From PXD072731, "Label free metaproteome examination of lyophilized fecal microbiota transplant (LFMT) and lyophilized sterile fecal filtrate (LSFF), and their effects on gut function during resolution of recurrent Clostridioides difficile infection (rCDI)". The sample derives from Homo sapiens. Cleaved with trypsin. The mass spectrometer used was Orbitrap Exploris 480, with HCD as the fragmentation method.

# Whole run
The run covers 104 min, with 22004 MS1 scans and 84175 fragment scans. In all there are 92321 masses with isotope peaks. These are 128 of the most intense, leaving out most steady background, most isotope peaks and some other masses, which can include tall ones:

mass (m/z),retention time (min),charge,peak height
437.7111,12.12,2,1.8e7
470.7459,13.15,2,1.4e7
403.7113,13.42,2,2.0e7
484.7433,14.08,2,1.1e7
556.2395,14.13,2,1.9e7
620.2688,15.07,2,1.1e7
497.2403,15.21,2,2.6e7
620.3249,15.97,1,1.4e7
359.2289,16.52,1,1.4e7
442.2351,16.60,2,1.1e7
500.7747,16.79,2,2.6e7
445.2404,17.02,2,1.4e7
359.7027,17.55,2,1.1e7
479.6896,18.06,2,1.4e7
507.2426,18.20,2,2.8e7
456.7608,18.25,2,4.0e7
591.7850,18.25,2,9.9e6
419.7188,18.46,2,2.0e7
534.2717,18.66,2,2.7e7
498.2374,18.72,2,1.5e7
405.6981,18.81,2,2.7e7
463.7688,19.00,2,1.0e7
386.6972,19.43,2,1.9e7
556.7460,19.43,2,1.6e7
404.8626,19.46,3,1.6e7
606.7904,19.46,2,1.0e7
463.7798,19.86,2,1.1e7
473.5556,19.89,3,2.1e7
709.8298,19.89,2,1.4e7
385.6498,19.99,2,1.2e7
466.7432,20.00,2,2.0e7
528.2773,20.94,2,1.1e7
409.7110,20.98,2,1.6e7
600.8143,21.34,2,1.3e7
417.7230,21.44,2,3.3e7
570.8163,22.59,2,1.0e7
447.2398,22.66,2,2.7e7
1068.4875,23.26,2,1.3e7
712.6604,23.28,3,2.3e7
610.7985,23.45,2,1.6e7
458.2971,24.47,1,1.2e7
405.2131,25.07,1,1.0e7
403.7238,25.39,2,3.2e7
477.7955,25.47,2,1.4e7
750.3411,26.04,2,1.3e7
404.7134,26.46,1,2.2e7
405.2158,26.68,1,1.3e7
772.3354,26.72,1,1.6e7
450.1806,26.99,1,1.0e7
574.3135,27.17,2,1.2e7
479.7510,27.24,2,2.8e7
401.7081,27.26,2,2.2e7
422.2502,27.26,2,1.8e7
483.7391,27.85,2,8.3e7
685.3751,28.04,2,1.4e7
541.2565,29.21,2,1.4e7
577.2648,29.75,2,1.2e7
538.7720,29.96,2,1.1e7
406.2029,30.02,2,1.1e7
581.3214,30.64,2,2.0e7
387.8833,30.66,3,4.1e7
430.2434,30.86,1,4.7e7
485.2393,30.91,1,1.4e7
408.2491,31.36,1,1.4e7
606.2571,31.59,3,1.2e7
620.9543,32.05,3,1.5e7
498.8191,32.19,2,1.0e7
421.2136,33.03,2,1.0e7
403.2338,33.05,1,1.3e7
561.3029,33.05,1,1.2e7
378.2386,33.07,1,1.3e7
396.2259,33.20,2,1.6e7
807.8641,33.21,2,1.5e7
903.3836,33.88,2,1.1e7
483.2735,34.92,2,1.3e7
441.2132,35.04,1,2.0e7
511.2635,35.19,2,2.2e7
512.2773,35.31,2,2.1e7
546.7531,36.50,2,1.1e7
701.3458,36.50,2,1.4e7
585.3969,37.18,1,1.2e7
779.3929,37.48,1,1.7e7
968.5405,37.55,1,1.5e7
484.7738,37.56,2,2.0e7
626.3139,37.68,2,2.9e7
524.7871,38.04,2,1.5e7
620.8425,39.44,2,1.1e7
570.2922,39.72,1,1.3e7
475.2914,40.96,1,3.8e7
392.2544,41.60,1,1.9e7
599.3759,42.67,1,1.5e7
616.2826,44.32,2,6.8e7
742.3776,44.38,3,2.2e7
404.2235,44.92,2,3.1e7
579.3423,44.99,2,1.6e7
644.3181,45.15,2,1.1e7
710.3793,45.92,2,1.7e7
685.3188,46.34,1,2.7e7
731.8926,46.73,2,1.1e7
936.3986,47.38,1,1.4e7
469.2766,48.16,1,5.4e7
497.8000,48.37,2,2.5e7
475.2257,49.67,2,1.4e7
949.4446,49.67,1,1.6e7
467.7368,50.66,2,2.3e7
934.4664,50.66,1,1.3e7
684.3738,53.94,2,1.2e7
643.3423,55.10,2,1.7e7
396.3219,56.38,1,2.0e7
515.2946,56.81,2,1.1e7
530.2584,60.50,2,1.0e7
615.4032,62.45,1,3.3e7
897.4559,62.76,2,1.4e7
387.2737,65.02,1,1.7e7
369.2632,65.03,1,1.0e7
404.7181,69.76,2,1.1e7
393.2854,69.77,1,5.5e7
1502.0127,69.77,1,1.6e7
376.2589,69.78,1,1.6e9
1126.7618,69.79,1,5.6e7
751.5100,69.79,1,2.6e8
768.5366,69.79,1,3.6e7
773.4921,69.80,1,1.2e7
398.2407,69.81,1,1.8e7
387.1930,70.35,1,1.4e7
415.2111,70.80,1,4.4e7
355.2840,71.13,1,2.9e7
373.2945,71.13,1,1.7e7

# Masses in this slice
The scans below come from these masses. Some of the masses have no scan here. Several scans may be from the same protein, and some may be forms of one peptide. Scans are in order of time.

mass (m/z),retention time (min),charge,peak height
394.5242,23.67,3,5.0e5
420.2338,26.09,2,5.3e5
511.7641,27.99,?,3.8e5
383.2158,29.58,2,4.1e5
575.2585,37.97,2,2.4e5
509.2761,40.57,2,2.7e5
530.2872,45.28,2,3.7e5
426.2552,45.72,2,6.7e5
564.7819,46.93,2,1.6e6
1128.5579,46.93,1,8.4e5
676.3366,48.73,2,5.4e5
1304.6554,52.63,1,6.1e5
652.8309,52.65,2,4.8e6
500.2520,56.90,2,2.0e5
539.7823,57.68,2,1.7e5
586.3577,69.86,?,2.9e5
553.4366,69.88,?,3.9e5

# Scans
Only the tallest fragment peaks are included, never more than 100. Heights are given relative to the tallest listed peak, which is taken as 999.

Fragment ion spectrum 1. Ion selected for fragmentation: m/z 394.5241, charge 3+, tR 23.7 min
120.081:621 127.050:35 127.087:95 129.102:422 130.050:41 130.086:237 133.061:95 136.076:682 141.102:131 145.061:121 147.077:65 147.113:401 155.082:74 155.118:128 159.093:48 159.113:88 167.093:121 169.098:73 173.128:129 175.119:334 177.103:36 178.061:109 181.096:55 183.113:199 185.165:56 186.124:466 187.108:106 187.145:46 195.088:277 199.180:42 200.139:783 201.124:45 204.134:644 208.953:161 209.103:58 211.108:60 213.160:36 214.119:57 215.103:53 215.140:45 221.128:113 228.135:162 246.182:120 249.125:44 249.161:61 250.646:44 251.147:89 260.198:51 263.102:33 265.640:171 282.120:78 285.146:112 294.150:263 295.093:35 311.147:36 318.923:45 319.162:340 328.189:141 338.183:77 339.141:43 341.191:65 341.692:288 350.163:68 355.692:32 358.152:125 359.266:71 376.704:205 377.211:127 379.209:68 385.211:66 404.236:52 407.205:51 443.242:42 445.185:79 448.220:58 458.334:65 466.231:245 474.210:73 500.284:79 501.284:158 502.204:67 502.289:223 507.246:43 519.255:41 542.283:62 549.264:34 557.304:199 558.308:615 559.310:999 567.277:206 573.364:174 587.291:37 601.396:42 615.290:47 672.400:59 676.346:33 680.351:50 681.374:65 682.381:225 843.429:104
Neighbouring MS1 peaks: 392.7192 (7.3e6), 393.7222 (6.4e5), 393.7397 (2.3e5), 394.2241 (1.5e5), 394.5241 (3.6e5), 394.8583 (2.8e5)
Ion assignments: 147.113 y1 +K, 204.134 y2 +G, 319.162 y3 +D, 466.231 y4 +F, 567.277 y5 +T, 843.429 y7 +YI, 519.255 y9^2 +GH, 145.061 b2 +GS, 339.141 b4 +GH, 502.204 b5 +Y, 615.290 b6 +I, 129.102 y1-18, 130.086 y1-17, 186.124 y2-18, 187.108 y2-17, 448.220 y4-18, 549.264 y5-18, 127.050 b2-18, 311.147 a4, 474.210 a5, 587.291 a6, 282.120 int(SGH), 358.152 int(GHY), 445.185 int(SGHY), 120.081 imm(F), 136.076 imm(Y)
Best hit: GSGHYITFDGK - firm
Protein: Mucin-2 (MUC2, Q02817)

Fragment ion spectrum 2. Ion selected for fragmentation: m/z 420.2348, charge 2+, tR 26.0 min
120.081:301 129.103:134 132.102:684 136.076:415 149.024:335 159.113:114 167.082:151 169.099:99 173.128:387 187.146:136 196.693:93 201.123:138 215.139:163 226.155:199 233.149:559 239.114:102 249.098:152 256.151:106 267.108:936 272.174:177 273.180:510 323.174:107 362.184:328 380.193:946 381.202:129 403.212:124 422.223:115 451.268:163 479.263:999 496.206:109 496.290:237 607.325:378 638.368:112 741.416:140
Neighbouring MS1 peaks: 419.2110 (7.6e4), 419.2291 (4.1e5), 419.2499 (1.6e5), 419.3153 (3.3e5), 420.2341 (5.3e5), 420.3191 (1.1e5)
Ion assignments: 132.102 y1 +L, 233.149 y2 +T, 267.108 b2 +HE, 380.193 b3 +I, 479.263 b4 +V, 607.325 b5 +Q, 215.139 y2-18, 249.098 b2-18, 362.184 b3-18, 239.114 a2, 451.268 a4
Best hit: HEIVQTL - firm
Protein: Methanethiol oxidase (SELENBP1, Q13228)

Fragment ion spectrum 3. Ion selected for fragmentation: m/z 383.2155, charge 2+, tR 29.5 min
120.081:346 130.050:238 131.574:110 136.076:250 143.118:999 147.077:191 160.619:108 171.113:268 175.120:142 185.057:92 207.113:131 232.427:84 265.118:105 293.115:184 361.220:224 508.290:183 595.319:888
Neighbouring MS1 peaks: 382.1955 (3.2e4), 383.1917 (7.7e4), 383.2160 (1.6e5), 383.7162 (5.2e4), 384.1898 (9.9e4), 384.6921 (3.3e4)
Ion assignments: 175.120 y1 +R, 361.220 y3 +SV, 508.290 y4 +F, 595.319 y5 +S, 171.113 b2 +GL, 143.118 a2, 120.081 imm(F)
Best hit: GLSFSVR - firm
Protein: Mucin-2 (MUC2, Q02817)

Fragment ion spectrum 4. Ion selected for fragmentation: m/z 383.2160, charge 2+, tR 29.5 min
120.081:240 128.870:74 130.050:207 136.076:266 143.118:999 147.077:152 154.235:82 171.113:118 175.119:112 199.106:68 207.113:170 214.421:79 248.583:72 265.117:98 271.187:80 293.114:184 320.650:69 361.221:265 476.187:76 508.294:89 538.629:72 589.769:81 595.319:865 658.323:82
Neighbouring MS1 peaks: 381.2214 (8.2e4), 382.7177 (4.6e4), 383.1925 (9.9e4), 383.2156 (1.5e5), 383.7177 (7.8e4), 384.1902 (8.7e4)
The same precursor as scan 3 and at about the same time. The peaks in common include that scan's b2, y1, y3, y4 and y5.
Ion assignments: 175.119 y1 +R, 361.221 y3 +SV, 508.294 y4 +F, 595.319 y5 +S, 171.113 b2 +GL, 143.118 a2, 120.081 imm(F)
Best hit: GLSFSVR - good
Protein: Mucin-2 (MUC2, Q02817)

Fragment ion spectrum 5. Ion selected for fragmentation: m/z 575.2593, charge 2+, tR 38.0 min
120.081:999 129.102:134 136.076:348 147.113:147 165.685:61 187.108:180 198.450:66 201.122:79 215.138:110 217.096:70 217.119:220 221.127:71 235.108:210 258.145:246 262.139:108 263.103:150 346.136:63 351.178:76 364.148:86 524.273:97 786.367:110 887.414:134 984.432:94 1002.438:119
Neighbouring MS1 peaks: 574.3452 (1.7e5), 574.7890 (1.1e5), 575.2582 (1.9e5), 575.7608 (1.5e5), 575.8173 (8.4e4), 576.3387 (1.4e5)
Ion assignments: 147.113 y1 +K, 262.139 y2 +D, 524.273 y4 +YV, 786.367 y6 +FD, 887.414 y7 +T, 1002.438 y8 +D, 263.103 b2 +FD, 364.148 b3 +T, 129.102 y1-18, 984.432 y8-18, 346.136 b3-18, 235.108 a2, 120.081 imm(F), 136.076 imm(Y)
Best hit: FDTFDYVDK - firm
Protein: Aminopeptidase NAALADL1 (NAALADL1, Q9UQQ1)

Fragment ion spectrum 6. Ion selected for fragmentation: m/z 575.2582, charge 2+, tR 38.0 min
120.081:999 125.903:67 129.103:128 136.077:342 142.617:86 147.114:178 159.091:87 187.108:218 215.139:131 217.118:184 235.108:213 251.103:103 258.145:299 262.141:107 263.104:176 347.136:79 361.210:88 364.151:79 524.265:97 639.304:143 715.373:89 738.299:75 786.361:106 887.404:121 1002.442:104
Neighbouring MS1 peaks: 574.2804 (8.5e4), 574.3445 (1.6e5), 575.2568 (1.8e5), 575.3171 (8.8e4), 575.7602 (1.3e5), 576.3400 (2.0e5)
Same precursor as scan 5 and at about the same time. The peaks in common include scan 5's b2, b3, y1, y2, y4, y6, y7 and y8.
Ion assignments: 147.114 y1 +K, 262.141 y2 +D, 361.210 y3 +V, 524.265 y4 +Y, 639.304 y5 +D, 786.361 y6 +F, 887.404 y7 +T, 1002.442 y8 +D, 263.104 b2 +FD, 364.151 b3 +T, 129.103 y1-18, 235.108 a2, 120.081 imm(F), 136.077 imm(Y)
Best hit: FDTFDYVDK - firm
Protein: Aminopeptidase NAALADL1 (NAALADL1, Q9UQQ1)

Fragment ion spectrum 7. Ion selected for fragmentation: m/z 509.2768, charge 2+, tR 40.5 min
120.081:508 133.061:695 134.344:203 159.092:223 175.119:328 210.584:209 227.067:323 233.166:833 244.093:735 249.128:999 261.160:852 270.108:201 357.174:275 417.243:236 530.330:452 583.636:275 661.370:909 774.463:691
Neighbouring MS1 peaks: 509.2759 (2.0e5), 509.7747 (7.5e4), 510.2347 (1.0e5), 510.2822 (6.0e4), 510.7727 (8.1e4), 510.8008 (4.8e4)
Ion assignments: 175.119 y1 +R, 417.243 y3 +LE, 530.330 y4 +L, 661.370 y5 +M, 774.463 y6 +L, 244.093 b2 +DQ, 357.174 b3 +L, 227.067 b2-17
Best hit: DQLMLLER - good
Protein: Aminopeptidase NAALADL1 (NAALADL1, Q9UQQ1) (or a close relative)

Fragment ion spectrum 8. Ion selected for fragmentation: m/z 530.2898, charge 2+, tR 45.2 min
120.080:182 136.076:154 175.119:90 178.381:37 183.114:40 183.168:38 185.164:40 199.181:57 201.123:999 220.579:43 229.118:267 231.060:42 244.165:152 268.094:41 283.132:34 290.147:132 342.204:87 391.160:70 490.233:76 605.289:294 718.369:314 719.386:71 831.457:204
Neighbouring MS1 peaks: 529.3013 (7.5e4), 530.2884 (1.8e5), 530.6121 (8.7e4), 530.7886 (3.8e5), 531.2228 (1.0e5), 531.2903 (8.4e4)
Ion assignments: 175.119 y1 +R, 290.147 y2 +D, 605.289 y5 +SLD, 718.369 y6 +L, 831.457 y7 +L, 229.118 b2 +DI, 342.204 b3 +L, 201.123 a2, 231.060 int(DD)
Best hit: DILLSLDDR - firm
Protein: Methanethiol oxidase (SELENBP1, Q13228)

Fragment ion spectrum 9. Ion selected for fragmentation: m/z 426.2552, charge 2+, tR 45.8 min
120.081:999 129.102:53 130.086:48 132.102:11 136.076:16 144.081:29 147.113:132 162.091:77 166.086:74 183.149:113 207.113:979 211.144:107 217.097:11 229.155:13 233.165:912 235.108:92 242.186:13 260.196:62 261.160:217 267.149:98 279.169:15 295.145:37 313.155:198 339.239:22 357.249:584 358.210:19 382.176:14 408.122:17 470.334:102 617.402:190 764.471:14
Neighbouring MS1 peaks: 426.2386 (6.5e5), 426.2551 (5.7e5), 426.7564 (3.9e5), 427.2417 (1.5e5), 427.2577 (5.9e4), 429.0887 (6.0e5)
Ion assignments: 147.113 y1 +K, 260.196 y2 +L, 357.249 y3 +P, 470.334 y4 +L, 617.402 y5 +F, 764.471 y6 +F, 235.108 b2 +SF, 382.176 b3 +F, 129.102 y1-18, 130.086 y1-17, 242.186 y2-18, 339.239 y3-18, 217.097 b2-18, 207.113 a2, 183.149 int(LP-28), 211.144 int(LP), 233.165 int(FL-28), 261.160 int(FL), 267.149 int(FF-28), 295.145 int(FF), 358.210 int(FLP), 120.081 imm(F)
Best hit: SFFLPLK - firm
Protein: Aminopeptidase NAALADL1 (NAALADL1, Q9UQQ1)

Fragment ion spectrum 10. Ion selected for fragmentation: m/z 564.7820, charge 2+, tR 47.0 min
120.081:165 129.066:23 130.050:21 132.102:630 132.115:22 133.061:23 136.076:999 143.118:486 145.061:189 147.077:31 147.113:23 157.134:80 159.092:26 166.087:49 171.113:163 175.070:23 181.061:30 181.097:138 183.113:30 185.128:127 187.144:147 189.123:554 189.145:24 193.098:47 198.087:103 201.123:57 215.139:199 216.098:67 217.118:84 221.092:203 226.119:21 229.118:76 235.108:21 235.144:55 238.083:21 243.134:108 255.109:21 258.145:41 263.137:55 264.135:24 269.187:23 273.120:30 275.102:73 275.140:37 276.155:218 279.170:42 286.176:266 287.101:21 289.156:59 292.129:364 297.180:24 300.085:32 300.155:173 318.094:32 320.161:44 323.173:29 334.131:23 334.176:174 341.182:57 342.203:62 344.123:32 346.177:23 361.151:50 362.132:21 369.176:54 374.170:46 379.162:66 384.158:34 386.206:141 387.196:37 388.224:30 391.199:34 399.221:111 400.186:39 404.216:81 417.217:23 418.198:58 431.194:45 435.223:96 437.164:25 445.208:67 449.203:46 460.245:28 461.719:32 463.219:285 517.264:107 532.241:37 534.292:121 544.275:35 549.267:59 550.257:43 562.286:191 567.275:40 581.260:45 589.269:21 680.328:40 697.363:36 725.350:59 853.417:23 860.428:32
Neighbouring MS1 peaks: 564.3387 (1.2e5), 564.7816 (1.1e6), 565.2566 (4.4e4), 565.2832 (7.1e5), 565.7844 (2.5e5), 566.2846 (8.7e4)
Ion assignments: 132.102 y1 +I, 189.123 y2 +G, 276.155 y3 +S, 404.216 y4 +Q, 567.275 y5 +Y, 221.092 b2 +YG, 334.176 b3 +L, 463.219 b4 +E, 562.286 b5 +V, 725.350 b6 +Y, 853.417 b7 +Q, 171.113 y2-18, 258.145 y3-18, 386.206 y4-18, 549.267 y5-18, 445.208 b4-18, 544.275 b5-18, 193.098 a2, 435.223 a4, 534.292 a5, 145.061 int(SG), 198.087 int(QS-18), 201.123 int(EV-28), 215.139 int(LE-28), 216.098 int(QS), 229.118 int(EV), 235.144 int(VY-28), 243.134 int(LE), 255.109 int(QSG-18), 263.137 int(VY), 264.135 int(YQ-28), 273.120 int(QSG), 292.129 int(YQ), 300.155 int(GLE), 342.203 int(LEV), 361.151 int(YQS-18), 379.162 int(YQS), 391.199 int(VYQ), 399.221 int(GLEV), 136.076 imm(Y)
Best hit: YGLEVYQSGI - firm
Protein: Mucin-2 (MUC2, Q02817)

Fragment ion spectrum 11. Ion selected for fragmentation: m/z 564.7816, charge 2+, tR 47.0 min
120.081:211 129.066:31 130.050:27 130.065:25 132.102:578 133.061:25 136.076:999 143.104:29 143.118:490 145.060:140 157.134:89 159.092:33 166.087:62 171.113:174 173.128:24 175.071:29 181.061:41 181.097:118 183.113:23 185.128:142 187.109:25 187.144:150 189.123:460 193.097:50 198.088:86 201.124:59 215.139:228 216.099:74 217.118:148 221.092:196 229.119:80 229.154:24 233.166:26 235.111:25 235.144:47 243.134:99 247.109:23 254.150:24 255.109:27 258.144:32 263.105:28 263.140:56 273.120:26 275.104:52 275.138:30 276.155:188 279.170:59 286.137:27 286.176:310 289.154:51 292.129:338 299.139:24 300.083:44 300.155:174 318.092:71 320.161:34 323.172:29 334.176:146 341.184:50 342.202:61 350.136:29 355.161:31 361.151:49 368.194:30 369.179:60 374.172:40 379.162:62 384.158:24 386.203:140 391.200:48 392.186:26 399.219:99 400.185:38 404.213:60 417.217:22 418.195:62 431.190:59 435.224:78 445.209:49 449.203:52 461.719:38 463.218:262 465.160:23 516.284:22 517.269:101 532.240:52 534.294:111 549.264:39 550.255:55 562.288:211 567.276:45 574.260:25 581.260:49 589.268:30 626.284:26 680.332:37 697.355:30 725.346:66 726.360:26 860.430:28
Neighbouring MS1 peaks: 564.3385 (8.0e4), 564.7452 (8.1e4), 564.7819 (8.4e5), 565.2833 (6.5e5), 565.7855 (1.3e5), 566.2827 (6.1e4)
Same precursor as scan 10 and at about the same time. Shared peaks include that scan's b4, b5, b6, y1, y2, y3, y4 and y5.
Ion assignments: 132.102 y1 +I, 189.123 y2 +G, 276.155 y3 +S, 404.213 y4 +Q, 567.276 y5 +Y, 221.092 b2 +YG, 334.176 b3 +L, 463.218 b4 +E, 562.288 b5 +V, 725.346 b6 +Y, 171.113 y2-18, 258.144 y3-18, 386.203 y4-18, 549.264 y5-18, 550.255 y5-17, 445.209 b4-18, 193.097 a2, 435.224 a4, 534.294 a5, 697.355 a6, 255.109 int(QSG-18), 273.120 int(QSG), 300.155 int(GLE), 342.202 int(LEV), 361.151 int(YQS-18), 379.162 int(YQS), 391.200 int(VYQ), 136.076 imm(Y)
Best hit: YGLEVYQSGI - firm
Protein: Mucin-2 (MUC2, Q02817)

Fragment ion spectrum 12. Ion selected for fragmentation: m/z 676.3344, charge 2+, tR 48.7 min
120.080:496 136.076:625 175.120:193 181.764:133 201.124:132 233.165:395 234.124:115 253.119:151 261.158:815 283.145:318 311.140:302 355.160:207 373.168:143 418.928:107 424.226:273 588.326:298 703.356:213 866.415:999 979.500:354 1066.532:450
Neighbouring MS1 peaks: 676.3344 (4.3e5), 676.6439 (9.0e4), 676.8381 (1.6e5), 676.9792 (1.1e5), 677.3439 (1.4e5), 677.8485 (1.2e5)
Ion assignments: 175.120 y1 +R, 588.326 y4 +NWI, 703.356 y5 +D, 866.415 y6 +Y, 979.500 y7 +I, 1066.532 y8 +S, 373.168 b4, 355.160 b4-18, 201.124 int(LS), 136.076 imm(Y)
Best hit: GDLSIYDNWIR - firm
Protein: Aminopeptidase NAALADL1 (NAALADL1, Q9UQQ1)

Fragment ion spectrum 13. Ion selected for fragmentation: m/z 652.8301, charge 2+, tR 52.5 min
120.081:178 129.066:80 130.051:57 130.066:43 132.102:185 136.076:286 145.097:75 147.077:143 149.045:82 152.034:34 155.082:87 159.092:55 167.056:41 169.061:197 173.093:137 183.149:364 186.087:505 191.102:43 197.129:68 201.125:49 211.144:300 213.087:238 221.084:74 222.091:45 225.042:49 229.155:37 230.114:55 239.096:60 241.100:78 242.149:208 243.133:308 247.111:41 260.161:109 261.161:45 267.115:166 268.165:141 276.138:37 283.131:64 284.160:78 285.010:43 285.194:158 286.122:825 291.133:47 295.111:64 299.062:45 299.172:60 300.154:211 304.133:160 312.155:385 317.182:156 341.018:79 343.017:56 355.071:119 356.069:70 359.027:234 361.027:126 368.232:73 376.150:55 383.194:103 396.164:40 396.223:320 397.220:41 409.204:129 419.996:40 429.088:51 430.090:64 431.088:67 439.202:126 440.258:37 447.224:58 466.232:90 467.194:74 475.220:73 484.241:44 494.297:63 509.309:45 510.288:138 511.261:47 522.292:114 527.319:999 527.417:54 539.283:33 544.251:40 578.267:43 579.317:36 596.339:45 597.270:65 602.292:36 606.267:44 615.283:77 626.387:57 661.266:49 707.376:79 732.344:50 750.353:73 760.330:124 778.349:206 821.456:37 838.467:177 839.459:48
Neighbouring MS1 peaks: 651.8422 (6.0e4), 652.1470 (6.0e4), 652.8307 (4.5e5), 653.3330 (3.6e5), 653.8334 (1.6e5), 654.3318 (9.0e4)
Ion assignments: 132.102 y1 +L, 260.161 y2 +Q, 317.182 y3 +G, 527.319 y5 +PI, 626.387 y6 +V, 838.467 y8 +PD, 173.093 b2 +AT, 304.133 b3 +M, 467.194 b4 +Y, 778.349 b7 +PDV, 242.149 y2-18, 243.133 y2-17, 299.172 y3-18, 300.154 y3-17, 510.288 y5-17, 155.082 b2-18, 286.122 b3-18, 661.266 b6-18, 760.330 b7-18, 145.097 a2, 276.138 a3, 439.202 a4, 750.353 a7, 268.165 int(PIG), 312.155 int(PDV), 376.150 int(YPD), 396.223 int(PIGQ), 475.220 int(YPDV), 522.292 int(PDVPI), 579.317 int(PDVPIG), 136.076 imm(Y)
Best hit: ATMYPDVPIGQL - firm
Protein: Mucin-2 (MUC2, Q02817)

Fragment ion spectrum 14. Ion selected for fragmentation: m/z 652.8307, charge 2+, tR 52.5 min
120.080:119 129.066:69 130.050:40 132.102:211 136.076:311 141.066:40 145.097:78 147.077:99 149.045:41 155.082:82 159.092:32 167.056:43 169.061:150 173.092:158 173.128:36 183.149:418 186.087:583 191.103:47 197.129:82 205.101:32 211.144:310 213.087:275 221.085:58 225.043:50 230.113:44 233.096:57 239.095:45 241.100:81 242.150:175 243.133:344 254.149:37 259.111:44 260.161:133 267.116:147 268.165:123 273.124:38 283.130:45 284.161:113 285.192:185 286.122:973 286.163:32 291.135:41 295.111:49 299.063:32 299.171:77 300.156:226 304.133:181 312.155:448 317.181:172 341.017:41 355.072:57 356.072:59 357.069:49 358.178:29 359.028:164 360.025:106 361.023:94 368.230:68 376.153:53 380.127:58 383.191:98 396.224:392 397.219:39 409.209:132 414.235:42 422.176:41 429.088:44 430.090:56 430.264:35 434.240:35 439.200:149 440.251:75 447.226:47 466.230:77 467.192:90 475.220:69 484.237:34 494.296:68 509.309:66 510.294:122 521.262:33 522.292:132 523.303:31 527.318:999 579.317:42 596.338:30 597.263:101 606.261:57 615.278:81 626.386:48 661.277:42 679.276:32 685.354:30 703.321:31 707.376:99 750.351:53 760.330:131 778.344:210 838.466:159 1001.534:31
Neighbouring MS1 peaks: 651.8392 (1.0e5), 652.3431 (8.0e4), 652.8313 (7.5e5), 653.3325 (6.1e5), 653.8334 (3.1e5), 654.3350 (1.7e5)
The same precursor as scan 13 and at about the same time. Recurring here: scan 13's b4, b7, y1, y2, y3, y5, y6 and y8.
Ion assignments: 132.102 y1 +L, 260.161 y2 +Q, 317.181 y3 +G, 430.264 y4 +I, 527.318 y5 +P, 626.386 y6 +V, 838.466 y8 +PD, 1001.534 y9 +Y, 173.092 b2 +AT, 304.133 b3 +M, 467.192 b4 +Y, 679.276 b6 +PD, 778.344 b7 +V, 242.150 y2-18, 243.133 y2-17, 299.171 y3-18, 300.156 y3-17, 510.294 y5-17, 155.082 b2-18, 286.122 b3-18, 760.330 b7-18, 145.097 a2, 439.200 a4, 750.351 a7, 268.165 int(PIG), 312.155 int(PDV), 376.153 int(YPD), 396.224 int(PIGQ), 409.209 int(PDVP), 475.220 int(YPDV), 522.292 int(PDVPI), 579.317 int(PDVPIG), 136.076 imm(Y)
Best hit: ATMYPDVPIGQL - firm
Protein: Mucin-2 (MUC2, Q02817)

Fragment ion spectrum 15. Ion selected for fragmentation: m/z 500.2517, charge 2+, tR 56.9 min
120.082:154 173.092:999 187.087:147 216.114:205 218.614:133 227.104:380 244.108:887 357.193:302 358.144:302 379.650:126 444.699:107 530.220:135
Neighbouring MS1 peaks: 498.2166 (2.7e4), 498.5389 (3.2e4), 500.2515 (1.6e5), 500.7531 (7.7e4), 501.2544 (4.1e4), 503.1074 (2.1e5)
Ion assignments: 173.092 y2 +PG, 530.220 y5 +PEM, 244.108 b2 +GW, 357.193 b3 +L, 216.114 a2, 227.104 int(PE), 358.144 int(PEM)
Best hit: GWLLPEMPG - firm
Protein: Methanethiol oxidase (SELENBP1, Q13228)

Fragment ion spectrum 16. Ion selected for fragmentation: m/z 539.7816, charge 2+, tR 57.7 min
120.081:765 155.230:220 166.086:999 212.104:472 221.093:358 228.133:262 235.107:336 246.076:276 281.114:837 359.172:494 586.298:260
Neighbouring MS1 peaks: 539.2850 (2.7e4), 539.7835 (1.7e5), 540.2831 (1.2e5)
Ion assignments: 166.086 y1 +F, 281.114 y2 +D, 228.133 b2 +LN, 586.298 b5 +PNF, 212.104 int(NP), 359.172 int(PNF), 120.081 imm(F)
Best hit: LNPNFLVDF - firm
Protein: Methanethiol oxidase (SELENBP1, Q13228)

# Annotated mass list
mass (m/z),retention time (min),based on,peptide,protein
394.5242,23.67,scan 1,GSGHYITFDGK,MUC2
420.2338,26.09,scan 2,HEIVQTL,SELENBP1
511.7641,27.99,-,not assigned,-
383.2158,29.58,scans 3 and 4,GLSFSVR,MUC2
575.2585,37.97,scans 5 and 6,FDTFDYVDK,NAALADL1
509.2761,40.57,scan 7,DQLMLLER,NAALADL1 (or a close relative)
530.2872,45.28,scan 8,DILLSLDDR,SELENBP1
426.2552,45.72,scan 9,SFFLPLK,NAALADL1
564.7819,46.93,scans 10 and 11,YGLEVYQSGI,MUC2
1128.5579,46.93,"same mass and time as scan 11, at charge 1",YGLEVYQSGI,MUC2
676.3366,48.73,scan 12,GDLSIYDNWIR,NAALADL1
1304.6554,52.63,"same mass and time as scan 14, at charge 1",ATMYPDVPIGQL,MUC2
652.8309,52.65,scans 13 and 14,ATMYPDVPIGQL,MUC2
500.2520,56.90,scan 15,GWLLPEMPG,SELENBP1
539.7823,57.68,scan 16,LNPNFLVDF,SELENBP1
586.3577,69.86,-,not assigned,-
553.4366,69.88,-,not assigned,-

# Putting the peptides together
- Scans 1, 3, 4, 10, 11, 13 and 14: 4 peptides of Mucin-2 (MUC2, Q02817). These scans cover residues 864-874, 1825-1836, 4686-4695 and 4712-4718 of its 5289 residues.
- Scans 2, 8, 15 and 16: 4 peptides of Methanethiol oxidase (SELENBP1, Q13228). These scans cover residues 236-242, 300-308, 312-320 and 438-446 of its 472 residues.
- Scans 5, 6, 7, 9 and 12: 4 peptides of Aminopeptidase NAALADL1 (NAALADL1, Q9UQQ1). These scans cover residues 479-489, 548-556, 582-588 and 657-664 of its 740 residues. 1 of the peptides could also come from a close relative.